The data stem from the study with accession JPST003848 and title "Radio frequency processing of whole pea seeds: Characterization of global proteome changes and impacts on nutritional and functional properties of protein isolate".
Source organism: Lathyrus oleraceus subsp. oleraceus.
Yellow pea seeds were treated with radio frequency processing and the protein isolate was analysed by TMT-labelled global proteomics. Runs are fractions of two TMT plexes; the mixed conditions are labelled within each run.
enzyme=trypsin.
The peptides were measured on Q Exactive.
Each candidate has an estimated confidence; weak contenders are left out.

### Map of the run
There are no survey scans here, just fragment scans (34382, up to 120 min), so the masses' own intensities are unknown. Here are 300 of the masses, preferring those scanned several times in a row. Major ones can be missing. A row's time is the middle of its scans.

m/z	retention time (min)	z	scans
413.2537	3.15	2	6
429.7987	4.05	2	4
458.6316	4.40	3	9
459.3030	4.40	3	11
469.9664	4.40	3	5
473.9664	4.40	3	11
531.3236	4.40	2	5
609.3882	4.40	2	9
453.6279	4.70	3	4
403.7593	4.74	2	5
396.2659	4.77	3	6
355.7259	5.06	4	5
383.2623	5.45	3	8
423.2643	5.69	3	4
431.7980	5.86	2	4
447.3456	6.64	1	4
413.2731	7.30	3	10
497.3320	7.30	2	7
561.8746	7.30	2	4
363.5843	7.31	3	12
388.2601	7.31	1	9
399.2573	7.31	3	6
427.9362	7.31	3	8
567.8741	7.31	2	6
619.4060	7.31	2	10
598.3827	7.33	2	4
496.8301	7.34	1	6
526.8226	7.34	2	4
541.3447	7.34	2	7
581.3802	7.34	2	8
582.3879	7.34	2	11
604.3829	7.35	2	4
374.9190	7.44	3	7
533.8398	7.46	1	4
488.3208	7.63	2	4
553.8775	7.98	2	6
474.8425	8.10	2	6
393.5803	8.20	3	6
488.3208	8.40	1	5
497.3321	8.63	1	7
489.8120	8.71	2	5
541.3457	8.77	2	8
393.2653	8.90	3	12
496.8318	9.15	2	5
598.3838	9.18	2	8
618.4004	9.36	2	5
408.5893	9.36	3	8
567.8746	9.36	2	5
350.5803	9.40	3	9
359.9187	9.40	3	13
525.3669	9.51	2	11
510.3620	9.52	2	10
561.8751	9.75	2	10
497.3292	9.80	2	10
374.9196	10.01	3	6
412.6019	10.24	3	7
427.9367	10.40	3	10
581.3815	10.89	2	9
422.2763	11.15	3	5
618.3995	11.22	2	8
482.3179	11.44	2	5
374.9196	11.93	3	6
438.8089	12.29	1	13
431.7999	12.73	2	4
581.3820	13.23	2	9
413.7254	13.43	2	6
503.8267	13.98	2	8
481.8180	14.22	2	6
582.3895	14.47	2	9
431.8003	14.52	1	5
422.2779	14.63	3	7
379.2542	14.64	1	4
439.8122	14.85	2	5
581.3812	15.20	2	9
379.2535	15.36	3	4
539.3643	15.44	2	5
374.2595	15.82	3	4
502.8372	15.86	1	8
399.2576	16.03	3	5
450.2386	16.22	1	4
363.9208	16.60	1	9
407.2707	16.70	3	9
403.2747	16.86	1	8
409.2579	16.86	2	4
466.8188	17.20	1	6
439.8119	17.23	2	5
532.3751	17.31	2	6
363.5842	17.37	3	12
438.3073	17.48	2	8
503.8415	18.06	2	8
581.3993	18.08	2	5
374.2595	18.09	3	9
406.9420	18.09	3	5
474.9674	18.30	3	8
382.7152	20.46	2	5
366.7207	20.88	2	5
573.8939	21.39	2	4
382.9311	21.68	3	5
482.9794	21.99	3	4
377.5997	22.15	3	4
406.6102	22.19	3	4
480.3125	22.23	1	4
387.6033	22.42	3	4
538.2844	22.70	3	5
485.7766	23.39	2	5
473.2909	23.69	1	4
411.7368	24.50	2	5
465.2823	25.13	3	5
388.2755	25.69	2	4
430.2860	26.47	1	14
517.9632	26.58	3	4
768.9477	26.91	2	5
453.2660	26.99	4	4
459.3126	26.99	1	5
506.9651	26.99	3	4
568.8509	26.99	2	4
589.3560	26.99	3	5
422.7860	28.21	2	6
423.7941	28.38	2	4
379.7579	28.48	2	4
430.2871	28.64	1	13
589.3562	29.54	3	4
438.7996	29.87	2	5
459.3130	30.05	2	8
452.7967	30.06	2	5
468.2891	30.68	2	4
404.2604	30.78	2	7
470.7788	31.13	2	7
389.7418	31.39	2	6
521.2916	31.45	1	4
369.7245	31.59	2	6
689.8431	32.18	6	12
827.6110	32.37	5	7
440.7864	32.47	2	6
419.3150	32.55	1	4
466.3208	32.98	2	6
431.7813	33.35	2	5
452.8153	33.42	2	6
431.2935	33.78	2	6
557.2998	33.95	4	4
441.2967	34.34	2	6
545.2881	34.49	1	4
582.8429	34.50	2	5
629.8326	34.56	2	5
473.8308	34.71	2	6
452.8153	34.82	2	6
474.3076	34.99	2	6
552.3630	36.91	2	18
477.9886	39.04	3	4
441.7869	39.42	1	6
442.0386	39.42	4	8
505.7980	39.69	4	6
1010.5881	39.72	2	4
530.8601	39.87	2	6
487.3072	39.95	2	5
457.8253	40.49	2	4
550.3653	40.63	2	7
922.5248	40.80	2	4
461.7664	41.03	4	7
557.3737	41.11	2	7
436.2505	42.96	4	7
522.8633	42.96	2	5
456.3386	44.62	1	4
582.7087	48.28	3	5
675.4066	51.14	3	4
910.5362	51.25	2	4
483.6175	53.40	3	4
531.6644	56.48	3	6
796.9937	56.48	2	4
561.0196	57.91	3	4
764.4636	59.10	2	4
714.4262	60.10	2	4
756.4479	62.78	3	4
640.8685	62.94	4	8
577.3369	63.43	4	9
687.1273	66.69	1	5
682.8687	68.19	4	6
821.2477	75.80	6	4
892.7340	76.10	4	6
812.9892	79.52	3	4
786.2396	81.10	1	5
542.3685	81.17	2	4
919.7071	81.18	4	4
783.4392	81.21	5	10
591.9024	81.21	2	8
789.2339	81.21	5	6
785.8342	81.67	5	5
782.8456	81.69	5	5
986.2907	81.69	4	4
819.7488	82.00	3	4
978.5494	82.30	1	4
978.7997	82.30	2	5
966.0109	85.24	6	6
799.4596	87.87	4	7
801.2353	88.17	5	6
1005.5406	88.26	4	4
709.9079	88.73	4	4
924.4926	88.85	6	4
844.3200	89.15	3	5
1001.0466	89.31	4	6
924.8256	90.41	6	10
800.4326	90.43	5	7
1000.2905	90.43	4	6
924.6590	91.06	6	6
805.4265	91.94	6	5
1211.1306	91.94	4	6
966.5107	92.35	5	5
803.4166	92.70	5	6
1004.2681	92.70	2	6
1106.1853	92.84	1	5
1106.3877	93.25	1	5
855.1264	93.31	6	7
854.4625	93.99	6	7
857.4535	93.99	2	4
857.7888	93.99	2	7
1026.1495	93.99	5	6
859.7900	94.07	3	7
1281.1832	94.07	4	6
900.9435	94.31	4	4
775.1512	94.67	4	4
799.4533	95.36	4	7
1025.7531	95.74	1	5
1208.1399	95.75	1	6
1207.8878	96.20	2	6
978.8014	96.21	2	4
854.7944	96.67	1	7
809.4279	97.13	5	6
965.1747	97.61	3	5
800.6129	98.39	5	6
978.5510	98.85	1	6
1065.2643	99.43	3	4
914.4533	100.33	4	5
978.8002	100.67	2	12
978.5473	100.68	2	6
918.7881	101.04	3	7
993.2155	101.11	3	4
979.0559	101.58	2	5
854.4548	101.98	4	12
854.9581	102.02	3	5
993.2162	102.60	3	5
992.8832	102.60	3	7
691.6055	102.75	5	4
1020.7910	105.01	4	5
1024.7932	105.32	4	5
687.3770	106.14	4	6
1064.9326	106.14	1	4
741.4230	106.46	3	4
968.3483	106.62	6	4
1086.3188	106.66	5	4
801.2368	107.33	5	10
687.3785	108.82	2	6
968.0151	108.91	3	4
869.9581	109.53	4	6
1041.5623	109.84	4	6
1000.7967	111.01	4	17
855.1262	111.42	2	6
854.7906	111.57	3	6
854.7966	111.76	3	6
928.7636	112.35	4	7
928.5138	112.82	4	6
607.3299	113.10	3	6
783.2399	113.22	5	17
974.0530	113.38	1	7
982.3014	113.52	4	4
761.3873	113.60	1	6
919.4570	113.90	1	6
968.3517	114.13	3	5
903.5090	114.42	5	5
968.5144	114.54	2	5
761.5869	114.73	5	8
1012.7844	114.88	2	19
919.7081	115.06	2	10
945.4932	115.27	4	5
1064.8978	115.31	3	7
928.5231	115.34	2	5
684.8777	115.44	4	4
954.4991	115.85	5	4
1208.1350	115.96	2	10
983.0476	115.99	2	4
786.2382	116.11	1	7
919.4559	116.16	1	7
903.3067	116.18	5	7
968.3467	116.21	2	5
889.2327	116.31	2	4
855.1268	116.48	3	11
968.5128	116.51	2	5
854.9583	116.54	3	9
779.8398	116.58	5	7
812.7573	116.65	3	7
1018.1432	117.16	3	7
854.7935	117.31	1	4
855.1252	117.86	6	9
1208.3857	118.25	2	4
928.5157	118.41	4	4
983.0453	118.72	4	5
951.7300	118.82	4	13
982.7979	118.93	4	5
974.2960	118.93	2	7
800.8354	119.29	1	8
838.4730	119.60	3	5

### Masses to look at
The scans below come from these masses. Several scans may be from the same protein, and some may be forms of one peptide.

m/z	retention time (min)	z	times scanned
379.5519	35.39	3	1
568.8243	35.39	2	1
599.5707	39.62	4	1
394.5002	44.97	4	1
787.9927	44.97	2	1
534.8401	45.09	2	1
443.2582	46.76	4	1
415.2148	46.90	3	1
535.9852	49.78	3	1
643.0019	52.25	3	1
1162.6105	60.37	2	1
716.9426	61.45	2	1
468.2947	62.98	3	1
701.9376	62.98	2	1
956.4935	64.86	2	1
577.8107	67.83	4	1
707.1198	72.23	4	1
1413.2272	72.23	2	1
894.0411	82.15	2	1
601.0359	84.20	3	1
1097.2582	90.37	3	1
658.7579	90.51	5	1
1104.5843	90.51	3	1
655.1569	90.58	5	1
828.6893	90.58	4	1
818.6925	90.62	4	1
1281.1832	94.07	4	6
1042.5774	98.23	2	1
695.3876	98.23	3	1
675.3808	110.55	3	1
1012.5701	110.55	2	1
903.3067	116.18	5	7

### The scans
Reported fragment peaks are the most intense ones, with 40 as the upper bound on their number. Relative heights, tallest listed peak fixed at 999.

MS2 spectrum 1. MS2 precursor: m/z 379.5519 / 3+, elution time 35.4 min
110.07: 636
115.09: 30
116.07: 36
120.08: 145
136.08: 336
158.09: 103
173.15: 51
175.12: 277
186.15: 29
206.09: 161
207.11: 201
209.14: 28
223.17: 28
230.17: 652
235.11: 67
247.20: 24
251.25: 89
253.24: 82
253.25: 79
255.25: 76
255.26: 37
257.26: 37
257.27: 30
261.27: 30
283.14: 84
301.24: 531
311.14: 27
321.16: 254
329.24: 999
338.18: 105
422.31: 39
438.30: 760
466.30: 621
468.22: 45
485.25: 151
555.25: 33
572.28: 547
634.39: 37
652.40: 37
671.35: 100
Suggested sequence: (+229.16)-VHVSFYR
Est. probability: 99%
From: 40S ribosomal protein S9-2 (KIW84_041682, A0A9D4XAX4)
Fragment assignments: 175.12 = y1 +R | 338.18 = y2 +Y | 485.25 = y3 +F | 572.28 = y4 +S | 671.35 = y5 +V | 329.24 = b1 +(+229.16)-V | 466.30 = b2 +H | 652.40 = b4 +VS | 158.09 = y1-NH3 | 321.16 = y2-NH3 | 468.22 = y3-NH3 | 555.25 = y4-NH3 | 634.39 = b4-H2O | 301.24 = a1 | 438.30 = a2 | 207.11 = internal SF-CO | 235.11 = internal SF | 283.14 = internal FY-CO | 311.14 = internal FY | 110.07 = H immonium | 120.08 = F immonium | 136.08 = Y immonium | 230.17 = whole tag

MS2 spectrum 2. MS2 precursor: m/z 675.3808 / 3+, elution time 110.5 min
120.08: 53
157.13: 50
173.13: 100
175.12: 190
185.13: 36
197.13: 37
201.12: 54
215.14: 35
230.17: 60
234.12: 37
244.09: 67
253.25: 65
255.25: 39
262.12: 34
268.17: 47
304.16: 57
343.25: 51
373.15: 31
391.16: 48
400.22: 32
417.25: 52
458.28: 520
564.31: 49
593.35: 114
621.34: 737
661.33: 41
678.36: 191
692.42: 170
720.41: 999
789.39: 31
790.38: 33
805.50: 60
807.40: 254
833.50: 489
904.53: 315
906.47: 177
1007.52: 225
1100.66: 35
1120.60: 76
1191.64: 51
Suggested sequence: (+229.16)-LDYVLALTVENFLER
Est. probability: 99%
From: 40S ribosomal protein S9-2 (KIW84_041682, A0A9D4XAX4)
Fragment assignments: 175.12 = y1 +R | 304.16 = y2 +E | 417.25 = y3 +L | 564.31 = y4 +F | 678.36 = y5 +N | 807.40 = y6 +E | 906.47 = y7 +V | 1007.52 = y8 +T | 1120.60 = y9 +L | 1191.64 = y10 +A | 343.25 = b1 +(+229.16)-L | 458.28 = b2 +D | 621.34 = b3 +Y | 720.41 = b4 +V | 833.50 = b5 +L | 904.53 = b6 +A | 400.22 = y3-NH3 | 661.33 = y5-NH3 | 789.39 = y6-H2O | 790.38 = y6-NH3 | 1100.66 = b8-H2O | 593.35 = a3 | 692.42 = a4 | 805.50 = a5 | 157.13 = internal LA-CO | 173.13 = internal TV-CO | 185.13 = internal LA | 197.13 = internal LT-H2O | 201.12 = internal TV | 215.14 = internal LT | 234.12 = internal NF-CO | 244.09 = internal EN | 262.12 = internal NF | 373.15 = internal ENF-H2O | 391.16 = internal ENF | 120.08 = F immonium | 230.17 = whole tag

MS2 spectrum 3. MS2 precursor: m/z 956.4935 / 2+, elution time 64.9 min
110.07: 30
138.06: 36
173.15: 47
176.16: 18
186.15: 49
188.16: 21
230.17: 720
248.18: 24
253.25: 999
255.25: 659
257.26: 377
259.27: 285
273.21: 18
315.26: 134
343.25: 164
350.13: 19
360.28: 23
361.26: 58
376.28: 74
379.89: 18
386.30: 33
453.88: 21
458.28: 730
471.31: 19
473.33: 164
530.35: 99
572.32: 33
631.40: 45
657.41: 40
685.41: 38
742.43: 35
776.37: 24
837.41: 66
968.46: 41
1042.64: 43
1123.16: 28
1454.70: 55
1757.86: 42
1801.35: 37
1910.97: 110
Suggested sequence: [+229.1629]-LN[+0.9840]GGLGTTMGC[+45.9877]TGPK[+229.1629]
Est. probability: 90%
From: UTP--glucose-1-phosphate uridylyltransferase (KIW84_021447, A0A9D4Y9Y0)
Fragment assignments: 376.28 = y1 +K[+229.1629] | 473.33 = y2 +P | 530.35 = y3 +G | 631.40 = y4 +T | 837.41 = y6 +GC[+45.9877] | 968.46 = y7 +M | 1454.70 = y13 | 343.25 = b1 +[+229.1629]-L | 458.28 = b2 +N[+0.9840] | 572.32 = b4 +GG | 685.41 = b5 +L | 742.43 = b6 +G | 776.37 = y14-H2O^2 | 315.26 = a1 | 657.41 = a5 | 230.17 = whole tag

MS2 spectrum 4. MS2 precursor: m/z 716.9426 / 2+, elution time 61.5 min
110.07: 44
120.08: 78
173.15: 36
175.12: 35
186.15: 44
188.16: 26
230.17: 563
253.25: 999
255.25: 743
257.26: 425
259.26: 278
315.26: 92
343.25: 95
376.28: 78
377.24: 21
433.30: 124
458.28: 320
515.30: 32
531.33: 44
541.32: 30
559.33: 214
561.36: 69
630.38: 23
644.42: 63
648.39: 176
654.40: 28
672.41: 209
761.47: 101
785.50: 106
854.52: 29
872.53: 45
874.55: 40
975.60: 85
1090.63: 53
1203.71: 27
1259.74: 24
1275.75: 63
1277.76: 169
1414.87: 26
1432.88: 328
Suggested sequence: (+229.16)-LDTLLSQGK(+229.16)
Est. probability: 99%
From: a variant or close relative of UTP--glucose-1-phosphate uridylyltransferase (KIW84_021447, A0A9D4Y9Y0)
Fragment assignments: 376.28 = y1 +K(+229.16) | 433.30 = y2 +G | 561.36 = y3 +Q | 648.39 = y4 +S | 761.47 = y5 +L | 874.55 = y6 +L | 975.60 = y7 +T | 1090.63 = y8 +D | 343.25 = b1 +(+229.16)-L | 458.28 = b2 +D | 559.33 = b3 +T | 672.41 = b4 +L | 785.50 = b5 +L | 872.53 = b6 +S | 630.38 = y4-H2O | 541.32 = b3-H2O | 654.40 = b4-H2O | 854.52 = b6-H2O | 315.26 = a1 | 531.33 = a3 | 644.42 = a4 | 1432.88 = prec | 230.17 = whole tag

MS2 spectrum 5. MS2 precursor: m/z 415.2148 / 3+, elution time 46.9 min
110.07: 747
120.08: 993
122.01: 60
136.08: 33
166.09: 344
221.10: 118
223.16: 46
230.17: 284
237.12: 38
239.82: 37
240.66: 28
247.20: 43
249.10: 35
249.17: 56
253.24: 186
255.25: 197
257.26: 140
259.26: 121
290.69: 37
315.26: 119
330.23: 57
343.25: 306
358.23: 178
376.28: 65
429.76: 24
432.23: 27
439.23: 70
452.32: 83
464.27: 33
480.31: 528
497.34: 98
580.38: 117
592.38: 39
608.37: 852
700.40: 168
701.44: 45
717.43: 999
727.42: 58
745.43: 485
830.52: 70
Suggested sequence: [+229.1629]-IHQHLC[+45.9877]AF
Est. probability: 90%
From: Oil body-associated protein 1A (KIW84_052913, A0A9D4WRN6)
Fragment assignments: 166.09 = y1 +F | 237.12 = y2 +A | 343.25 = b1 +[+229.1629]-I | 480.31 = b2 +H | 240.66 = b2^2 | 608.37 = b3 +Q | 745.43 = b4 +H | 429.76 = b5^2 +L | 727.42 = b4-H2O | 315.26 = a1 | 452.32 = a2 | 580.38 = a3 | 717.43 = a4 | 110.07 = H immonium | 120.08 = F immonium | 230.17 = whole tag

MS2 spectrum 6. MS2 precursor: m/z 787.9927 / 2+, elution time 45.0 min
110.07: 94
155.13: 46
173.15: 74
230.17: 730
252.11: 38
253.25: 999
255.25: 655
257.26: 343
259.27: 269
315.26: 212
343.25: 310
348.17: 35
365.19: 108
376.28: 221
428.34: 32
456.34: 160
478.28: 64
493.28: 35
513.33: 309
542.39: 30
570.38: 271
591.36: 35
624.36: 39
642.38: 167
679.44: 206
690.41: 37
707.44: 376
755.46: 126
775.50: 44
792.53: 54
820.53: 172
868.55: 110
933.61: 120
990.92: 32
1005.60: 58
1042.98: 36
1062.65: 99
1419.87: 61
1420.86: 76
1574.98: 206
Suggested sequence: (+229.16)-ILNHLIEHK(+229.16)
Est. probability: 99%
From: UTP--glucose-1-phosphate uridylyltransferase (KIW84_021447, A0A9D4Y9Y0)
Fragment assignments: 376.28 = y1 +K(+229.16) | 513.33 = y2 +H | 642.38 = y3 +E | 755.46 = y4 +I | 868.55 = y5 +L | 1005.60 = y6 +H | 343.25 = b1 +(+229.16)-I | 456.34 = b2 +L | 570.38 = b3 +N | 707.44 = b4 +H | 820.53 = b5 +L | 933.61 = b6 +I | 1062.65 = b7 +E | 624.36 = y3-H2O | 690.41 = b4-NH3 | 315.26 = a1 | 428.34 = a2 | 542.39 = a3 | 679.44 = a4 | 792.53 = a5 | 1574.98 = prec | 252.11 = internal NH | 365.19 = internal LNH | 478.28 = internal LNHL | 493.28 = internal HLIE | 110.07 = H immonium | 230.17 = whole tag

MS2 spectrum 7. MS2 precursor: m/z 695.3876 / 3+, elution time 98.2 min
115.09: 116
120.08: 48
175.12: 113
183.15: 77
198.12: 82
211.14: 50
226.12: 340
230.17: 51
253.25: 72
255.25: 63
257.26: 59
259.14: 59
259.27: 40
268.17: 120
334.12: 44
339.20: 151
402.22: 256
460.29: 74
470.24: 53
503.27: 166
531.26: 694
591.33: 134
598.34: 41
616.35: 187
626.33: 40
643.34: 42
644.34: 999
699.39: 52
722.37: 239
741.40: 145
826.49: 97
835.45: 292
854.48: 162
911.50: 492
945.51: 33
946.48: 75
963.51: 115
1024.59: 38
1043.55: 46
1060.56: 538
Suggested sequence: (+229.16)-GDELPLGIPQLMMALTR
Est. probability: 99%
From: Oil body-associated protein 1A (KIW84_052913, A0A9D4WRN6)
Fragment assignments: 175.12 = y1 +R | 460.29 = y4 +ALT | 591.33 = y5 +M | 722.37 = y6 +M | 835.45 = y7 +L | 963.51 = y8 +Q | 1060.56 = y9 +P | 402.22 = b2 +(+229.16)-GD | 531.26 = b3 +E | 644.34 = b4 +L | 741.40 = b5 +P | 854.48 = b6 +L | 911.50 = b7 +G | 1024.59 = b8 +I | 259.14 = y2-NH3 | 946.48 = y8-NH3 | 626.33 = b4-H2O | 503.27 = a3 | 616.35 = a4 | 826.49 = a6 | 183.15 = internal LP-CO | 198.12 = internal PQ-CO | 211.14 = internal LP | 226.12 = internal PQ | 268.17 = internal PLG | 334.12 = internal MMA | 339.20 = internal IPQ | 470.24 = internal PQLM | 230.17 = whole tag

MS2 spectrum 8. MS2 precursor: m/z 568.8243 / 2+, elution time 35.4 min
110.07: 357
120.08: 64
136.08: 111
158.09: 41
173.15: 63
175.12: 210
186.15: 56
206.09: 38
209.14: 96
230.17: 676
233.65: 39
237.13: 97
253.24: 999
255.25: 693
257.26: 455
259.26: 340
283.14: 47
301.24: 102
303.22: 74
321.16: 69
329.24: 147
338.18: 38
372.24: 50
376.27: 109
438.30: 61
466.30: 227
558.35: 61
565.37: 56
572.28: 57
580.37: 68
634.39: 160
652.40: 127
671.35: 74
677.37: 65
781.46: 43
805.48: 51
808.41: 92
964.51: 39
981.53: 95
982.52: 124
The same neutral mass as scan 1, in a different charge state and at about the same time. Recurring here: scan 1's b1, b2, b4, y1, y2, y4 and y5.
Suggested sequence: (+229.16)-VHVSFYR
Est. probability: 99%
From: 40S ribosomal protein S9-2 (KIW84_041682, A0A9D4XAX4)
Fragment assignments: 175.12 = y1 +R | 338.18 = y2 +Y | 572.28 = y4 +SF | 671.35 = y5 +V | 808.41 = y6 +H | 329.24 = b1 +(+229.16)-V | 466.30 = b2 +H | 565.37 = b3 +V | 652.40 = b4 +S | 158.09 = y1-NH3 | 321.16 = y2-NH3 | 634.39 = b4-H2O | 781.46 = b5-H2O | 301.24 = a1 | 438.30 = a2 | 110.07 = H immonium | 120.08 = F immonium | 136.08 = Y immonium | 230.17 = whole tag

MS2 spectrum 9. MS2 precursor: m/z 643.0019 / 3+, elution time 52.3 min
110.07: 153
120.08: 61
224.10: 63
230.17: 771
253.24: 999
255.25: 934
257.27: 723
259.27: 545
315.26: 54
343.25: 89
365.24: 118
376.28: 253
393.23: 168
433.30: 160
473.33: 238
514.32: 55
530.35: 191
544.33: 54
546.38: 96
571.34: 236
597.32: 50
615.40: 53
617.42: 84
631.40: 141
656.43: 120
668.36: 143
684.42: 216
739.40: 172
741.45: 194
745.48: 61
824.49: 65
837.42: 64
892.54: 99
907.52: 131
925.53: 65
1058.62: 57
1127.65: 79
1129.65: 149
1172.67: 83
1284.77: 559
Relative to scan 3, the neutral mass is about 15.01 Da heavier. Shared peaks include scan 3's b1, y1, y2, y3, y4 and y6.
Suggested sequence: [+229.1629]-LNGGLGTTM[+15.9949]GC[+45.9877]TGPK[+229.1629]
Est. probability: 90%
From: UTP--glucose-1-phosphate uridylyltransferase (KIW84_021447, A0A9D4Y9Y0)
Fragment assignments: 376.28 = y1 +K[+229.1629] | 473.33 = y2 +P | 530.35 = y3 +G | 631.40 = y4 +T | 837.42 = y6 +GC[+45.9877] | 343.25 = b1 +[+229.1629]-L | 514.32 = b3 +NG | 571.34 = b4 +G | 684.42 = b5 +L | 741.45 = b6 +G | 824.49 = b7-H2O | 925.53 = b8-H2O | 315.26 = a1 | 656.43 = a5 | 230.17 = whole tag

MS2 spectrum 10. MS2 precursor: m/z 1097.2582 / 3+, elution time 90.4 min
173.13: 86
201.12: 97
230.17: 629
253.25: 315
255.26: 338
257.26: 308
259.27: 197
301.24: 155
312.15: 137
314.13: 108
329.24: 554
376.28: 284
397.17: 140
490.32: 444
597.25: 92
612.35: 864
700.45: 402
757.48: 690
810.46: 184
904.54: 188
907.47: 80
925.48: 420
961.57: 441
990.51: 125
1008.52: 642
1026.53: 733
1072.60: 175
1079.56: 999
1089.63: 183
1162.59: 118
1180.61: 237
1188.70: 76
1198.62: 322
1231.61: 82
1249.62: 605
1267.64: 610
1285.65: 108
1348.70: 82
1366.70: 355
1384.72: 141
Suggested sequence: (+229.16)-VPGEPTDTATSVVETVTSTVQGFGPINK(+229.16)
Est. probability: 99%
From: Oil body-associated protein 1A (KIW84_052913, A0A9D4WRN6)
Fragment assignments: 376.28 = y1 +K(+229.16) | 490.32 = y2 +N | 700.45 = y4 +PI | 757.48 = y5 +G | 904.54 = y6 +F | 961.57 = y7 +G | 1089.63 = y8 +Q | 1188.70 = y9 +V | 329.24 = b1 +(+229.16)-V | 612.35 = b4 +PGE | 810.46 = b6 +PT | 925.48 = b7 +D | 1026.53 = b8 +T | 1198.62 = b10 +AT | 1285.65 = b11 +S | 1384.72 = b12 +V | 1072.60 = y8-NH3 | 907.47 = b7-H2O | 1008.52 = b8-H2O | 1079.56 = b9-H2O | 1180.61 = b10-H2O | 1267.64 = b11-H2O | 1366.70 = b12-H2O | 301.24 = a1 | 173.13 = internal TV-CO | 201.12 = internal TV | 314.13 = internal PTD | 597.25 = internal PGEPTD | 230.17 = whole tag

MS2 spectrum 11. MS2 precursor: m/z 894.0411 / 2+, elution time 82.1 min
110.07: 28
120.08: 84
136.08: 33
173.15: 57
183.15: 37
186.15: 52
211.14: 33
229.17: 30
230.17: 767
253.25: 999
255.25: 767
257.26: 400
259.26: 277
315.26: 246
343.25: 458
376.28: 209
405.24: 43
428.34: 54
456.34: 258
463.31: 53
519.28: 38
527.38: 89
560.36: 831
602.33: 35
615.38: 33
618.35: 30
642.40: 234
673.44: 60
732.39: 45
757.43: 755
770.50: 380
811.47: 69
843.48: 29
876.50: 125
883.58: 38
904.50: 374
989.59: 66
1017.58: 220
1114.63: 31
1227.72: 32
Suggested sequence: (+229.16)-LIADDFLPLPSK(+229.16)
Est. probability: 99%
From: UTP--glucose-1-phosphate uridylyltransferase (KIW84_021447, A0A9D4Y9Y0)
Fragment assignments: 376.28 = y1 +K(+229.16) | 463.31 = y2 +S | 560.36 = y3 +P | 673.44 = y4 +L | 770.50 = y5 +P | 883.58 = y6 +L | 343.25 = b1 +(+229.16)-L | 456.34 = b2 +I | 527.38 = b3 +A | 642.40 = b4 +D | 757.43 = b5 +D | 904.50 = b6 +F | 1017.58 = b7 +L | 1114.63 = b8 +P | 1227.72 = b9 +L | 315.26 = a1 | 428.34 = a2 | 876.50 = a6 | 989.59 = a7 | 183.15 = internal LP-CO | 211.14 = internal LP | 120.08 = F immonium | 230.17 = whole tag

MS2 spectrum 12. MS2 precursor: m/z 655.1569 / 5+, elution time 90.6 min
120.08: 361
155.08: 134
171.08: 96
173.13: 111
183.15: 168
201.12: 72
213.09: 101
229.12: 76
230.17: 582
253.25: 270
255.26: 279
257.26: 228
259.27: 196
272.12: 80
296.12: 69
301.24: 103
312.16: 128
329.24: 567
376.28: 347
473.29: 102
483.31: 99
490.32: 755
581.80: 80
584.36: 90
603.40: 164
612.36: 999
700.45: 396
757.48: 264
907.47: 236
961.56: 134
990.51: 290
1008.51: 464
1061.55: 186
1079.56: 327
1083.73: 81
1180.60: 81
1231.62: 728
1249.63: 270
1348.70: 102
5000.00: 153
Suggested sequence: (+229.16)-VPGEPT(-18.01)DTATSVVETVTSTVQGFGPINK(+229.16)
Est. probability: 20%
Could also be: (+229.16)-VPGEPTD(-18.01)TATSVVETVTSTVQGFGPINK(+229.16) - 15%
From: Oil body-associated protein 1A (KIW84_052913, A0A9D4WRN6), if the peptide is right
Fragment assignments, assuming the first: 376.28 = y1 +K(+229.16) | 490.32 = y2 +N | 603.40 = y3 +I | 700.45 = y4 +P | 757.48 = y5 +G | 961.56 = y7 +GF | 329.24 = b1 +(+229.16)-V | 483.31 = b3 +PG | 612.36 = b4 +E | 907.47 = b7 +PT(-18.01)D | 1079.56 = b9 +TA | 1180.60 = b10 +T | 473.29 = y2-NH3 | 990.51 = b8-H2O | 1061.55 = b9-H2O | 1249.63 = b11-H2O | 1348.70 = b12-H2O | 301.24 = a1 | 584.36 = a4 | 155.08 = internal PG | 173.13 = internal TV-CO | 201.12 = internal TV | 229.12 = internal VE | 296.12 = internal PT(-18.01)D | 120.08 = F immonium | 230.17 = whole tag

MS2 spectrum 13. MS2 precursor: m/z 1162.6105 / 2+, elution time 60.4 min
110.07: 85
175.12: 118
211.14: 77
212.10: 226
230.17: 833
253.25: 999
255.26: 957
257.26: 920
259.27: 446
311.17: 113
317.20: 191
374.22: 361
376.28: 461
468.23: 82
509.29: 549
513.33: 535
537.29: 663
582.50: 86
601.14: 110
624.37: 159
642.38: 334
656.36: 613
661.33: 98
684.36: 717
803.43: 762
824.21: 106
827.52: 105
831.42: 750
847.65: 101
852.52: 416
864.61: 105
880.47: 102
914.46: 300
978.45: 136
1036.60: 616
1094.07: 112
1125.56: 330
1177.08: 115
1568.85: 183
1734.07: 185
Suggested sequence: (+229.16)-SGYFFM(+15.99)PNVPSPIEHK(+229.16)
Est. probability: 99%
From: Oil body-associated protein 1A (KIW84_052913, A0A9D4WRN6)
Fragment assignments: 376.28 = y1 +K(+229.16) | 513.33 = y2 +H | 642.38 = y3 +E | 852.52 = y5 +PI | 1036.60 = y7 +PS | 317.20 = b1 +(+229.16)-S | 374.22 = b2 +G | 537.29 = b3 +Y | 684.36 = b4 +F | 831.42 = b5 +F | 978.45 = b6 +M(+15.99) | 624.37 = y3-H2O | 914.46 = b6-CH4SO | 1125.56 = b8-CH4SO | 509.29 = a3 | 656.36 = a4 | 803.43 = a5 | 211.14 = internal PI | 212.10 = internal PN | 311.17 = internal PNV | 661.33 = internal PSPIEH | 110.07 = H immonium | 230.17 = whole tag

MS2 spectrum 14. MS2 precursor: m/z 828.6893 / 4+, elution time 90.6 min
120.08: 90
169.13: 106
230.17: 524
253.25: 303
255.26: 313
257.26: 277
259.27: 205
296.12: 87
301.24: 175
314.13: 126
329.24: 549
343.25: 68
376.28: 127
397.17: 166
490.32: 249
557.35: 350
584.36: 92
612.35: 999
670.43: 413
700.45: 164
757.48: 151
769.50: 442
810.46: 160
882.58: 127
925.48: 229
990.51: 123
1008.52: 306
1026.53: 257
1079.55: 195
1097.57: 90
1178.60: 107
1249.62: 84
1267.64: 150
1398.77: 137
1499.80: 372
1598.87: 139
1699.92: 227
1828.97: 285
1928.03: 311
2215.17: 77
Suggested sequence: unknown

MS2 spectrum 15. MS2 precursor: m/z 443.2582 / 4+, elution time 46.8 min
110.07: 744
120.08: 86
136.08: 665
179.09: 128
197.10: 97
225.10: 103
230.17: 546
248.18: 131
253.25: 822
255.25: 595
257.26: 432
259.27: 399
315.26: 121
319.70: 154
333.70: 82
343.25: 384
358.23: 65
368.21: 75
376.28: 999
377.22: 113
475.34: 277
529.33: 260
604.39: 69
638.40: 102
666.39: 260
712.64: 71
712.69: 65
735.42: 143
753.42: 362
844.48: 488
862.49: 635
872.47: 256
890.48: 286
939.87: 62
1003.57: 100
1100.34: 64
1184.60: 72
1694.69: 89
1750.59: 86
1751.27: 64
Suggested sequence: (+229.16)-LWHSHLYEVK(+229.16)
Est. probability: 99%
From: Oil body-associated protein 1A (KIW84_052913, A0A9D4WRN6)
Fragment assignments: 376.28 = y1 +K(+229.16) | 475.34 = y2 +V | 604.39 = y3 +E | 343.25 = b1 +(+229.16)-L | 529.33 = b2 +W | 666.39 = b3 +H | 333.70 = b3^2 | 753.42 = b4 +S | 377.22 = b4^2 | 890.48 = b5 +H | 1003.57 = b6 +L | 735.42 = b4-H2O | 368.21 = b4-H2O^2 | 872.47 = b5-H2O | 315.26 = a1 | 638.40 = a3 | 862.49 = a5 | 197.10 = internal HS-CO | 225.10 = internal HS | 110.07 = H immonium | 136.08 = Y immonium | 230.17 = whole tag

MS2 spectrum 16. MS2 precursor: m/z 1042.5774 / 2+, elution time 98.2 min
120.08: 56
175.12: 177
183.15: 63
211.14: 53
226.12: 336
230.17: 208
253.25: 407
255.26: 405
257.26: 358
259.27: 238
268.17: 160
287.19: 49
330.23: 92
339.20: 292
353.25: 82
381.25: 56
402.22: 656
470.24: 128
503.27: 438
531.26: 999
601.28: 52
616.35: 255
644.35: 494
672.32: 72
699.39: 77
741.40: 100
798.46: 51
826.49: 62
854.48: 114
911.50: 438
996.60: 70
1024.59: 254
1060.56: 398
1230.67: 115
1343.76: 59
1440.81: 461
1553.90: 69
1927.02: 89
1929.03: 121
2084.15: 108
Same neutral mass as scan 7, in a different charge state and at about the same time. Shared peaks include that scan's b3, b4, b5, b6, b7, b8, y1 and y9.
Suggested sequence: (+229.16)-GDELPLGIPQLMMALTR
Est. probability: 99%
From: Oil body-associated protein 1A (KIW84_052913, A0A9D4WRN6)
Fragment assignments: 175.12 = y1 +R | 1060.56 = y9 | 1230.67 = y11 +GI | 1343.76 = y12 +L | 1440.81 = y13 +P | 1553.90 = y14 +L | 287.19 = b1 +(+229.16)-G | 402.22 = b2 +D | 531.26 = b3 +E | 644.35 = b4 +L | 741.40 = b5 +P | 854.48 = b6 +L | 911.50 = b7 +G | 1024.59 = b8 +I | 503.27 = a3 | 616.35 = a4 | 826.49 = a6 | 996.60 = a8 | 2084.15 = prec | 183.15 = internal LP-CO | 211.14 = internal LP | 226.12 = internal PQ | 268.17 = internal PLG | 339.20 = internal IPQ | 381.25 = internal LPLG | 470.24 = internal PQLM | 601.28 = internal PQLMM | 672.32 = internal PQLMMA | 230.17 = whole tag

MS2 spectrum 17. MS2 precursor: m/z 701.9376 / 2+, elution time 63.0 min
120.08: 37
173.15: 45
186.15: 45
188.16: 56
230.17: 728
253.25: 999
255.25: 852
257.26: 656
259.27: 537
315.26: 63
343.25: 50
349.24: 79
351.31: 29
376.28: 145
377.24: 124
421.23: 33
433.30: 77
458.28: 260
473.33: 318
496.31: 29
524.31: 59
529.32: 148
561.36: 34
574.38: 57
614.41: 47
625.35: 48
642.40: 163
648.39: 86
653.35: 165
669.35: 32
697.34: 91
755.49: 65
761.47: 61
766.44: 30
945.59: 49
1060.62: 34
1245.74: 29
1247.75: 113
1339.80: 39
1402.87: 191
Suggested sequence: (+229.16)-LDALLSQGK(+229.16)
Est. probability: 99%
From: UTP--glucose-1-phosphate uridylyltransferase (KIW84_021447, A0A9D4Y9Y0)
Fragment assignments: 376.28 = y1 +K(+229.16) | 433.30 = y2 +G | 561.36 = y3 +Q | 648.39 = y4 +S | 761.47 = y5 +L | 945.59 = y7 +AL | 1060.62 = y8 +D | 343.25 = b1 +(+229.16)-L | 458.28 = b2 +D | 529.32 = b3 +A | 642.40 = b4 +L | 755.49 = b5 +L | 315.26 = a1 | 614.41 = a4 | 1402.87 = prec | 230.17 = whole tag

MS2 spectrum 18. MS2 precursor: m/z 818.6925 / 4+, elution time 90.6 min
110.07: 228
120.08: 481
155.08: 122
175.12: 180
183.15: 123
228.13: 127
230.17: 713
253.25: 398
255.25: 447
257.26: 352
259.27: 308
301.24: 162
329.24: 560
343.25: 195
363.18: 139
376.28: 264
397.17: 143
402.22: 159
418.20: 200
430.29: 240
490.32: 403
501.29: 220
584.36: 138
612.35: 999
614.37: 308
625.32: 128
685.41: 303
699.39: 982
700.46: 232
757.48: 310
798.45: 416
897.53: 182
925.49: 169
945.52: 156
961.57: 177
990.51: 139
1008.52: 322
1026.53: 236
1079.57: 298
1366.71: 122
Suggested sequence: no peptide assigned

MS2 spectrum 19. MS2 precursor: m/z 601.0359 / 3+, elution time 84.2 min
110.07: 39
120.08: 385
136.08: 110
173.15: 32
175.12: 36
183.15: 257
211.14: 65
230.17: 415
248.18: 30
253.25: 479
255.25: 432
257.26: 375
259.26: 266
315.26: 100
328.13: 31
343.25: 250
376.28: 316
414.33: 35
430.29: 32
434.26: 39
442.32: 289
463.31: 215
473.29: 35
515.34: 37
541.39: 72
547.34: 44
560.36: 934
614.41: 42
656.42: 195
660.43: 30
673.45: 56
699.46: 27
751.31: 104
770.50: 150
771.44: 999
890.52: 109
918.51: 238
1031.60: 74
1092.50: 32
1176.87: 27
Suggested sequence: (+229.16)-LVVDDFLPLPSK(+229.16)
Est. probability: 99%
From: a variant or close relative of UTP--glucose-1-phosphate uridylyltransferase (KIW84_021447, A0A9D4Y9Y0)
Fragment assignments: 376.28 = y1 +K(+229.16) | 463.31 = y2 +S | 560.36 = y3 +P | 673.45 = y4 +L | 770.50 = y5 +P | 343.25 = b1 +(+229.16)-L | 442.32 = b2 +V | 541.39 = b3 +V | 656.42 = b4 +D | 771.44 = b5 +D | 918.51 = b6 +F | 1031.60 = b7 +L | 315.26 = a1 | 414.33 = a2 | 890.52 = a6 | 183.15 = internal LP-CO | 211.14 = internal LP | 120.08 = F immonium | 230.17 = whole tag

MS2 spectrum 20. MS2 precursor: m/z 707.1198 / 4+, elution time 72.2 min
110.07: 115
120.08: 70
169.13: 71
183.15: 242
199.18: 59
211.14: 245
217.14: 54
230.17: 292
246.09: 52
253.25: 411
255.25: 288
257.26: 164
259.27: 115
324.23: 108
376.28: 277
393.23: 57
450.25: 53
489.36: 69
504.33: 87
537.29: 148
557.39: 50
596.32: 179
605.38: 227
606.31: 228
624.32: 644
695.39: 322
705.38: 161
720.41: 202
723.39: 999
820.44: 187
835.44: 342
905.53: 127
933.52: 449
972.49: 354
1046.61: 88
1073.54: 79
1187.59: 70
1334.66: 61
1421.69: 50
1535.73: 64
Suggested sequence: (+229.16)-YGSSVPLLLMNSFNTHDDTQK(+229.16)
Est. probability: 99%
From: UTP--glucose-1-phosphate uridylyltransferase (KIW84_021447, A0A9D4Y9Y0)
Fragment assignments: 376.28 = y1 +K(+229.16) | 504.33 = y2 +Q | 605.38 = y3 +T | 720.41 = y4 +D | 835.44 = y5 +D | 972.49 = y6 +H | 1073.54 = y7 +T | 1187.59 = y8 +N | 1334.66 = y9 +F | 1421.69 = y10 +S | 1535.73 = y11 +N | 393.23 = b1 +(+229.16)-Y | 450.25 = b2 +G | 537.29 = b3 +S | 624.32 = b4 +S | 723.39 = b5 +V | 820.44 = b6 +P | 933.52 = b7 +L | 1046.61 = b8 +L | 606.31 = b4-H2O | 705.38 = b5-H2O | 596.32 = a4 | 695.39 = a5 | 905.53 = a7 | 183.15 = internal PL-CO | 211.14 = internal PL | 246.09 = internal MN | 324.23 = internal PLL | 110.07 = H immonium | 120.08 = F immonium | 230.17 = whole tag

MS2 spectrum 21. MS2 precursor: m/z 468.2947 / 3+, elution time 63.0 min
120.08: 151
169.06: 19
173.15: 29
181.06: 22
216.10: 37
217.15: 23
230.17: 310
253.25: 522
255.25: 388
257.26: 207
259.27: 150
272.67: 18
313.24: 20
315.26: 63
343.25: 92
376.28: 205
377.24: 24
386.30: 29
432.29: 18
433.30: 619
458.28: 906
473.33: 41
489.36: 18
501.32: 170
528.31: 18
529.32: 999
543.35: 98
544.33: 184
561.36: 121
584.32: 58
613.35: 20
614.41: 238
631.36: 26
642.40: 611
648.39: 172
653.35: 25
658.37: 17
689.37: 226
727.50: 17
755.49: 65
The same neutral mass as scan 17, in a different charge state and at about the same time. Shared peaks include scan 17's b2, b3, b4, b5, y1, y2, y3 and y4.
Suggested sequence: (+229.16)-LDALLSQGK(+229.16)
Est. probability: 99%
From: UTP--glucose-1-phosphate uridylyltransferase (KIW84_021447, A0A9D4Y9Y0)
Fragment assignments: 376.28 = y1 +K(+229.16) | 433.30 = y2 +G | 217.15 = y2^2 | 561.36 = y3 +Q | 648.39 = y4 +S | 343.25 = b1 +(+229.16)-L | 458.28 = b2 +D | 529.32 = b3 +A | 642.40 = b4 +L | 755.49 = b5 +L | 543.35 = y3-H2O | 544.33 = y3-NH3 | 272.67 = y3-NH3^2 | 631.36 = y4-NH3 | 315.26 = a1 | 501.32 = a3 | 614.41 = a4 | 727.50 = a5 | 216.10 = internal SQ | 230.17 = whole tag

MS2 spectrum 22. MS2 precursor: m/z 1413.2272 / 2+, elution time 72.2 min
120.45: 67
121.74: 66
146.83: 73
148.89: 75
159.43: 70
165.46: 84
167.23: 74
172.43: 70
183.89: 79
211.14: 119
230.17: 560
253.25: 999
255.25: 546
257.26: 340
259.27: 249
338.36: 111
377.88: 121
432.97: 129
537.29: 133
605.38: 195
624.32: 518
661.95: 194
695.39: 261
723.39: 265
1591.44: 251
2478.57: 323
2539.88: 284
The same neutral mass as scan 20, at another charge and at about the same time. Shared peaks include scan 20's b3, b4, b5 and y3.
Suggested sequence: (+229.16)-YGSSVPLLLMNSFNTHDDTQK(+229.16)
Est. probability: 60%
From: UTP--glucose-1-phosphate uridylyltransferase (KIW84_021447, A0A9D4Y9Y0), if the peptide is right
Fragment assignments: 605.38 = y3 +TQK(+229.16) | 537.29 = b3 +(+229.16)-YGS | 624.32 = b4 +S | 723.39 = b5 +V | 695.39 = a5 | 230.17 = whole tag

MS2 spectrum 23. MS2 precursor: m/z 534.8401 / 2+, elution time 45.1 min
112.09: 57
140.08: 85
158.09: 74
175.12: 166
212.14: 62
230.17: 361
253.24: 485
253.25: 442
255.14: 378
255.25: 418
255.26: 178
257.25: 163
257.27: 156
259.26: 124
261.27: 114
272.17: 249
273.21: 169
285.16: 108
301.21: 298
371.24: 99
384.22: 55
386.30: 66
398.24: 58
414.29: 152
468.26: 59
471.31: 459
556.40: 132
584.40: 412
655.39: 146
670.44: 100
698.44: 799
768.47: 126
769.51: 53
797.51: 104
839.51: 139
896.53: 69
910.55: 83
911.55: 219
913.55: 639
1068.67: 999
Suggested sequence: (+229.16)-AIGINVPR
Est. probability: 99%
From: UTP--glucose-1-phosphate uridylyltransferase (KIW84_021447, A0A9D4Y9Y0)
Fragment assignments: 175.12 = y1 +R | 272.17 = y2 +P | 371.24 = y3 +V | 655.39 = y6 +GIN | 768.47 = y7 +I | 301.21 = b1 +(+229.16)-A | 414.29 = b2 +I | 471.31 = b3 +G | 584.40 = b4 +I | 698.44 = b5 +N | 797.51 = b6 +V | 158.09 = y1-NH3 | 255.14 = y2-NH3 | 468.26 = y4-NH3 | 273.21 = a1 | 386.30 = a2 | 556.40 = a4 | 670.44 = a5 | 769.51 = a6 | 1068.67 = prec | 285.16 = internal GIN | 384.22 = internal GINV | 398.24 = internal IGIN | 112.09 = R-NH3 immonium | 230.17 = whole tag

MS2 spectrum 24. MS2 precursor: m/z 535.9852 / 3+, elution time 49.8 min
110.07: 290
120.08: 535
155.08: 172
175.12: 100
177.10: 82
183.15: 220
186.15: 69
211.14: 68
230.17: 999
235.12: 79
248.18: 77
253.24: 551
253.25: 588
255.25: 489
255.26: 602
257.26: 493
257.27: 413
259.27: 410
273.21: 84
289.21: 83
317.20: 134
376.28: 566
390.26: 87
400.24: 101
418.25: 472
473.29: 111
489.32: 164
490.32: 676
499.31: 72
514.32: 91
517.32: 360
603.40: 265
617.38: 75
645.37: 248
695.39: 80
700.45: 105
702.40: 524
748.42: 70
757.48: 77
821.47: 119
Relative to scan 10, this peptide measures about 1683.82 Da lighter. Recurring here: that scan's y1, y2, y4 and y5.
Suggested sequence: (+229.16)-STVQGFGPINK(+229.16)
Est. probability: 99%
From: Oil body-associated protein 1A (KIW84_052913, A0A9D4WRN6)
Fragment assignments: 376.28 = y1 +K(+229.16) | 490.32 = y2 +N | 603.40 = y3 +I | 700.45 = y4 +P | 757.48 = y5 +G | 317.20 = b1 +(+229.16)-S | 418.25 = b2 +T | 517.32 = b3 +V | 645.37 = b4 +Q | 702.40 = b5 +G | 473.29 = y2-NH3 | 400.24 = b2-H2O | 499.31 = b3-H2O | 289.21 = a1 | 390.26 = a2 | 489.32 = a3 | 617.38 = a4 | 155.08 = internal GP | 183.15 = internal PI-CO | 211.14 = internal PI | 120.08 = F immonium | 230.17 = whole tag

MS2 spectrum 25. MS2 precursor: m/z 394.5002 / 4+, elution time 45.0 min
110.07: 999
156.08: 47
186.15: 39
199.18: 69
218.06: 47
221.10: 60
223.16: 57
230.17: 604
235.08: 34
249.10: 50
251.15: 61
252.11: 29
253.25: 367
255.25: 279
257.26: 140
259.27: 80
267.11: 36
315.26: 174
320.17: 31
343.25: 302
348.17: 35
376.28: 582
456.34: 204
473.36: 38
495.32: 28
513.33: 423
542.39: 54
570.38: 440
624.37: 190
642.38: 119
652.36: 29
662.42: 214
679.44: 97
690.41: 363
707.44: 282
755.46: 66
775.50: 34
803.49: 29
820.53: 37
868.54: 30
Same neutral mass as scan 6, in a different charge state and at about the same time. Recurring here: that scan's b3, b4, b5, y1, y2, y3, y4 and y5.
Suggested sequence: (+229.16)-ILNHLIEHK(+229.16)
Est. probability: 99%
From: UTP--glucose-1-phosphate uridylyltransferase (KIW84_021447, A0A9D4Y9Y0)
Fragment assignments: 376.28 = y1 +K(+229.16) | 513.33 = y2 +H | 642.38 = y3 +E | 755.46 = y4 +I | 868.54 = y5 +L | 343.25 = b1 +(+229.16)-I | 456.34 = b2 +L | 570.38 = b3 +N | 707.44 = b4 +H | 820.53 = b5 +L | 495.32 = y2-H2O | 624.37 = y3-H2O | 690.41 = b4-NH3 | 803.49 = b5-NH3 | 315.26 = a1 | 542.39 = a3 | 679.44 = a4 | 223.16 = internal HL-CO | 249.10 = internal EH-H2O | 251.15 = internal HL | 252.11 = internal NH | 267.11 = internal EH | 110.07 = H immonium | 230.17 = whole tag

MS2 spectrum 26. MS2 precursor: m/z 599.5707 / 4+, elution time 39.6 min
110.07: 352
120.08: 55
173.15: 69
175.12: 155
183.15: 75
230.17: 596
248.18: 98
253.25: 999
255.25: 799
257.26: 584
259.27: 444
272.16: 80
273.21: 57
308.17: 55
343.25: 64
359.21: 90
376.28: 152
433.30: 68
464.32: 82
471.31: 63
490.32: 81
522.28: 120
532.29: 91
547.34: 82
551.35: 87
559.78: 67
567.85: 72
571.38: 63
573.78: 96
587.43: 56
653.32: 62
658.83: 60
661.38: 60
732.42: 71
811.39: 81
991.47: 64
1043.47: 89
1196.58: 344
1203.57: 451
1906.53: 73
Suggested sequence: (+229.16)-EYMTGPTHGIHPLANGGGK(+229.16)
Est. probability: 99%
From: Oil body-associated protein 1A (KIW84_052913, A0A9D4WRN6)
Fragment assignments: 376.28 = y1 +K(+229.16) | 433.30 = y2 +G | 490.32 = y3 +G | 547.34 = y4 +G | 661.38 = y5 +N | 732.42 = y6 +A | 359.21 = b1 +(+229.16)-E | 522.28 = b2 +Y | 653.32 = b3 +M | 811.39 = b5 +TG | 573.78 = b8^2 +PTH | 1203.57 = b9 +G | 658.83 = b10^2 +I | 991.47 = b7-H2O | 308.17 = internal HGI | 110.07 = H immonium | 230.17 = whole tag

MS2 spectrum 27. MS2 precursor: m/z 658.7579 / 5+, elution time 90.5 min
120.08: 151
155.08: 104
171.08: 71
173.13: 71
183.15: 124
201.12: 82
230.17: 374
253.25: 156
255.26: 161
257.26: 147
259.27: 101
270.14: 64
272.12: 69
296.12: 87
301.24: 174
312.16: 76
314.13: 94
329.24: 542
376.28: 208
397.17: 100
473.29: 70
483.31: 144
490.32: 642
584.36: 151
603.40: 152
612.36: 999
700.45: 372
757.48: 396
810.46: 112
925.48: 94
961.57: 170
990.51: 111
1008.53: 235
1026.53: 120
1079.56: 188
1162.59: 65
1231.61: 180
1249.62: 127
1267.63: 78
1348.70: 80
The same neutral mass as scan 10, in a different charge state and at about the same time. Shared peaks include that scan's b6, b7, b8, y1, y2, y4, y5 and y7.
Suggested sequence: (+229.16)-VPGEPTDTATSVVETVTSTVQGFGPINK(+229.16)
Est. probability: 90%
From: Oil body-associated protein 1A (KIW84_052913, A0A9D4WRN6)
Fragment assignments: 376.28 = y1 +K(+229.16) | 490.32 = y2 +N | 603.40 = y3 +I | 700.45 = y4 +P | 757.48 = y5 +G | 961.57 = y7 +GF | 329.24 = b1 +(+229.16)-V | 483.31 = b3 +PG | 612.36 = b4 +E | 810.46 = b6 +PT | 925.48 = b7 +D | 1026.53 = b8 +T | 473.29 = y2-NH3 | 1008.53 = b8-H2O | 1079.56 = b9-H2O | 1267.63 = b11-H2O | 301.24 = a1 | 584.36 = a4 | 155.08 = internal PG | 173.13 = internal TV-CO | 201.12 = internal TV | 296.12 = internal PTD-H2O | 314.13 = internal PTD | 120.08 = F immonium | 230.17 = whole tag

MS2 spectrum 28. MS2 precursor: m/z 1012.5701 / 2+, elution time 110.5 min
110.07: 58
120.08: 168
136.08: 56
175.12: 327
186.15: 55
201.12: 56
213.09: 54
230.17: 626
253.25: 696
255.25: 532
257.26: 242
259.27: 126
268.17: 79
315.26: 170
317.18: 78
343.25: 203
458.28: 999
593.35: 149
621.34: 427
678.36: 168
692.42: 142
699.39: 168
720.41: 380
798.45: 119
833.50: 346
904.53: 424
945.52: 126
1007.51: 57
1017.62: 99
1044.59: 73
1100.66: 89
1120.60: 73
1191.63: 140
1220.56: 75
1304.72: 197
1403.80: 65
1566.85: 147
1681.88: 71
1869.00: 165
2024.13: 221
The same neutral mass as scan 2, at another charge and at about the same time. Shared peaks include that scan's b4, b5, b6, y1, y5, y8, y9 and y10.
Suggested sequence: (+229.16)-LDYVLALTVENFLER
Est. probability: 99%
From: 40S ribosomal protein S9-2 (KIW84_041682, A0A9D4XAX4)
Fragment assignments: 175.12 = y1 +R | 678.36 = y5 | 1007.51 = y8 +TVE | 1120.60 = y9 +L | 1191.63 = y10 +A | 1304.72 = y11 +L | 1566.85 = y13 +YV | 1681.88 = y14 +D | 343.25 = b1 +(+229.16)-L | 458.28 = b2 +D | 621.34 = b3 +Y | 720.41 = b4 +V | 833.50 = b5 +L | 904.53 = b6 +A | 1017.62 = b7 +L | 1100.66 = b8-H2O | 315.26 = a1 | 593.35 = a3 | 692.42 = a4 | 2024.13 = prec | 201.12 = internal TV | 120.08 = F immonium | 136.08 = Y immonium | 230.17 = whole tag
Probably co-isolated: (+229.16)-LSPGDVFVIPAGHPVAINASSDLNLIGFGINAENNER [z=4] - 699.39 = b5 | 798.45 = b6 | 945.52 = b7 | 1044.59 = b8 | 1220.56 = y11

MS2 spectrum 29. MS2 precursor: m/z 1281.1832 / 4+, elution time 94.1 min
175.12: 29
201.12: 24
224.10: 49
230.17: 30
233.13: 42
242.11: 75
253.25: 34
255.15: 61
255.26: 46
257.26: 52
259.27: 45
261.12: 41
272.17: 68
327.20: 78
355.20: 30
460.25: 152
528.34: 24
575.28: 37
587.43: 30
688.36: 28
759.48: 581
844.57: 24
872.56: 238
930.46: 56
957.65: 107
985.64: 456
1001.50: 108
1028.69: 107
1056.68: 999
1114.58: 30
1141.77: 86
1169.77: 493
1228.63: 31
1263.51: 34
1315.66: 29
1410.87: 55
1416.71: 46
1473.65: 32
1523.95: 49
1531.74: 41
Suggested sequence: not identified

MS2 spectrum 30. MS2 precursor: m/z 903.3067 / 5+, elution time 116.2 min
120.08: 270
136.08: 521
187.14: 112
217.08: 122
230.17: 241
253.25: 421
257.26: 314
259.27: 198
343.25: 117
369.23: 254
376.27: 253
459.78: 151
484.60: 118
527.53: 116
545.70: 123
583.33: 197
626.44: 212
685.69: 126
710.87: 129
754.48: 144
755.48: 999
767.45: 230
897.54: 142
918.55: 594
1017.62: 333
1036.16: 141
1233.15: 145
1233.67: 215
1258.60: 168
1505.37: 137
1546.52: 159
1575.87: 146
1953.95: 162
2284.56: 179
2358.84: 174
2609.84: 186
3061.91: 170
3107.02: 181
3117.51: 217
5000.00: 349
Suggested sequence: (+229.16)-LIGLEYVISENLFLTLPDEEK(+229.16)PLWHSHLYEVK(+229.16)
Est. probability: 90%
From: Oil body-associated protein 1A (KIW84_052913, A0A9D4WRN6)
Fragment assignments: 376.27 = y1 +K(+229.16) | 767.45 = y4 +YEV | 1233.15 = y16^2 | 343.25 = b1 +(+229.16)-L | 626.44 = b4 +IGL | 755.48 = b5 +E | 918.55 = b6 +Y | 1017.62 = b7 +V | 217.08 = internal SE | 754.48 = internal K(+229.16)PLW | 120.08 = F immonium | 136.08 = Y immonium | 230.17 = whole tag

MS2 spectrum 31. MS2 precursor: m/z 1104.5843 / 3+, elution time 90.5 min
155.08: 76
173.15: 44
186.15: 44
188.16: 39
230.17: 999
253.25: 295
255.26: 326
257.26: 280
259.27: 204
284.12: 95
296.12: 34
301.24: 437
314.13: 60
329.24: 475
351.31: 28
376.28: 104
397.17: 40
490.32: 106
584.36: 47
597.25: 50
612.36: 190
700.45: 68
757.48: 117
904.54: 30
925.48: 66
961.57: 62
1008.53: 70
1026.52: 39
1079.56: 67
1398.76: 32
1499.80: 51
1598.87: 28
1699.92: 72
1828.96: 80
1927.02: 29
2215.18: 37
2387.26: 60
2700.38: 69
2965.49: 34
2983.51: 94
Suggested sequence: no reliable match

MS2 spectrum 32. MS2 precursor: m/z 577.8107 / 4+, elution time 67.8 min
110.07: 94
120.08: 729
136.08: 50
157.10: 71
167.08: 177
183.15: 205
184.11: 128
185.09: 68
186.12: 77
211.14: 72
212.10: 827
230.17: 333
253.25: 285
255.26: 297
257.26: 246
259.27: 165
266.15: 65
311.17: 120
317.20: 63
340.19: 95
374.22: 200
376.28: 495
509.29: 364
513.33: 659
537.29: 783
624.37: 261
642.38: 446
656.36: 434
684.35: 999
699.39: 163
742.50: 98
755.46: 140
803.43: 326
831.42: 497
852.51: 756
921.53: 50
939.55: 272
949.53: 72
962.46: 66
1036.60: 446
Compared with scan 13, the neutral mass is about 15.99 Da lighter. The peaks in common include scan 13's b3, b4, b5, y1, y2, y3, y5 and y7. Shifted by that mass: scan 13's b6 to 962.46.
Suggested sequence: (+229.16)-SGYFFMPNVPSPIEHK(+229.16)
Est. probability: 99%
From: Oil body-associated protein 1A (KIW84_052913, A0A9D4WRN6)
Fragment assignments: 376.28 = y1 +K(+229.16) | 513.33 = y2 +H | 642.38 = y3 +E | 755.46 = y4 +I | 852.51 = y5 +P | 939.55 = y6 +S | 1036.60 = y7 +P | 317.20 = b1 +(+229.16)-S | 374.22 = b2 +G | 537.29 = b3 +Y | 684.35 = b4 +F | 831.42 = b5 +F | 962.46 = b6 +M | 624.37 = y3-H2O | 921.53 = y6-H2O | 509.29 = a3 | 656.36 = a4 | 803.43 = a5 | 157.10 = internal PS-CO | 167.08 = internal PS-H2O | 183.15 = internal PI-CO | 184.11 = internal PN-CO | 185.09 = internal PS | 211.14 = internal PI | 212.10 = internal PN | 311.17 = internal PNV | 340.19 = internal PIE | 110.07 = H immonium | 120.08 = F immonium | 136.08 = Y immonium | 230.17 = whole tag

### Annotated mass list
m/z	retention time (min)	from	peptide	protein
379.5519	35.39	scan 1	(+229.16)-VHVSFYR	40S ribosomal protein S9-2 (A0A9D4XAX4)
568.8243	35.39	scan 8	(+229.16)-VHVSFYR	40S ribosomal protein S9-2 (A0A9D4XAX4)
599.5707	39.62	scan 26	(+229.16)-EYMTGPTHGIHPLANGGGK(+229.16)	Oil body-associated protein 1A (A0A9D4WRN6)
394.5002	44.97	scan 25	(+229.16)-ILNHLIEHK(+229.16)	UTP--glucose-1-phosphate uridylyltransferase (A0A9D4Y9Y0)
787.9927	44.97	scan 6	(+229.16)-ILNHLIEHK(+229.16)	UTP--glucose-1-phosphate uridylyltransferase (A0A9D4Y9Y0)
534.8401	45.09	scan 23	(+229.16)-AIGINVPR	UTP--glucose-1-phosphate uridylyltransferase (A0A9D4Y9Y0)
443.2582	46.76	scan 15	(+229.16)-LWHSHLYEVK(+229.16)	Oil body-associated protein 1A (A0A9D4WRN6)
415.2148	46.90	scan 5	[+229.1629]-IHQHLC[+45.9877]AF	Oil body-associated protein 1A (A0A9D4WRN6)
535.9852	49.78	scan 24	(+229.16)-STVQGFGPINK(+229.16)	Oil body-associated protein 1A (A0A9D4WRN6)
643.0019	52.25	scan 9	[+229.1629]-LNGGLGTTM[+15.9949]GC[+45.9877]TGPK[+229.1629]	UTP--glucose-1-phosphate uridylyltransferase (A0A9D4Y9Y0)
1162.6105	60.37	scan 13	(+229.16)-SGYFFM(+15.99)PNVPSPIEHK(+229.16)	Oil body-associated protein 1A (A0A9D4WRN6)
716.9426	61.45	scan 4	(+229.16)-LDTLLSQGK(+229.16)	a variant or close relative of UTP--glucose-1-phosphate uridylyltransferase (A0A9D4Y9Y0)
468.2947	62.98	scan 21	(+229.16)-LDALLSQGK(+229.16)	UTP--glucose-1-phosphate uridylyltransferase (A0A9D4Y9Y0)
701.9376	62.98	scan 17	(+229.16)-LDALLSQGK(+229.16)	UTP--glucose-1-phosphate uridylyltransferase (A0A9D4Y9Y0)
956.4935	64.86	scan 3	[+229.1629]-LN[+0.9840]GGLGTTMGC[+45.9877]TGPK[+229.1629]	UTP--glucose-1-phosphate uridylyltransferase (A0A9D4Y9Y0)
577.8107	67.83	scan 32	(+229.16)-SGYFFMPNVPSPIEHK(+229.16)	Oil body-associated protein 1A (A0A9D4WRN6)
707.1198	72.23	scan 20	(+229.16)-YGSSVPLLLMNSFNTHDDTQK(+229.16)	UTP--glucose-1-phosphate uridylyltransferase (A0A9D4Y9Y0)
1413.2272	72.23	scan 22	(+229.16)-YGSSVPLLLMNSFNTHDDTQK(+229.16) (uncertain)	UTP--glucose-1-phosphate uridylyltransferase (A0A9D4Y9Y0), if the peptide is right
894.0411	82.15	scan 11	(+229.16)-LIADDFLPLPSK(+229.16)	UTP--glucose-1-phosphate uridylyltransferase (A0A9D4Y9Y0)
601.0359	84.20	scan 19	(+229.16)-LVVDDFLPLPSK(+229.16)	a variant or close relative of UTP--glucose-1-phosphate uridylyltransferase (A0A9D4Y9Y0)
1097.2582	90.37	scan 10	(+229.16)-VPGEPTDTATSVVETVTSTVQGFGPINK(+229.16)	Oil body-associated protein 1A (A0A9D4WRN6)
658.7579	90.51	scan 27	(+229.16)-VPGEPTDTATSVVETVTSTVQGFGPINK(+229.16)	Oil body-associated protein 1A (A0A9D4WRN6)
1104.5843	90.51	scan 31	unlabelled	-
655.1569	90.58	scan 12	(+229.16)-VPGEPT(-18.01)DTATSVVETVTSTVQGFGPINK(+229.16) (only a guess)	Oil body-associated protein 1A (A0A9D4WRN6), if the peptide is right
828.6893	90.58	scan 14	unlabelled	-
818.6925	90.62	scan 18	unlabelled	-
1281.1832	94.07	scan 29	unlabelled	-
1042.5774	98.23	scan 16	(+229.16)-GDELPLGIPQLMMALTR	Oil body-associated protein 1A (A0A9D4WRN6)
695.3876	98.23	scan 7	(+229.16)-GDELPLGIPQLMMALTR	Oil body-associated protein 1A (A0A9D4WRN6)
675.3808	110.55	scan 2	(+229.16)-LDYVLALTVENFLER	40S ribosomal protein S9-2 (A0A9D4XAX4)
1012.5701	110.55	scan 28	(+229.16)-LDYVLALTVENFLER	40S ribosomal protein S9-2 (A0A9D4XAX4)
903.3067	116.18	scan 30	(+229.16)-LIGLEYVISENLFLTLPDEEK(+229.16)PLWHSHLYEVK(+229.16)	Oil body-associated protein 1A (A0A9D4WRN6)

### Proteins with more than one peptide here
- Scans 1, 2, 8 and 28: 2 peptides of 40S ribosomal protein S9-2 (KIW84_041682, A0A9D4XAX4). These scans cover residues 155-161 and 248-262 of its 350 residues.
- Scans 3, 4, 6, 9, 11, 17, 19, 20, 21, 23 and 25: 8 peptides of UTP--glucose-1-phosphate uridylyltransferase (KIW84_021447, A0A9D4Y9Y0) or of its close relatives. Scan 22 may belong here too.
- Scans 5, 7, 10, 13, 15, 16, 24, 26, 27, 30 and 32: 8 peptides of Oil body-associated protein 1A (KIW84_052913, A0A9D4WRN6). These scans cover residues 10-45, 84-131, 152-168 and 196-214 of its 239 residues. Scan 12 may belong here too.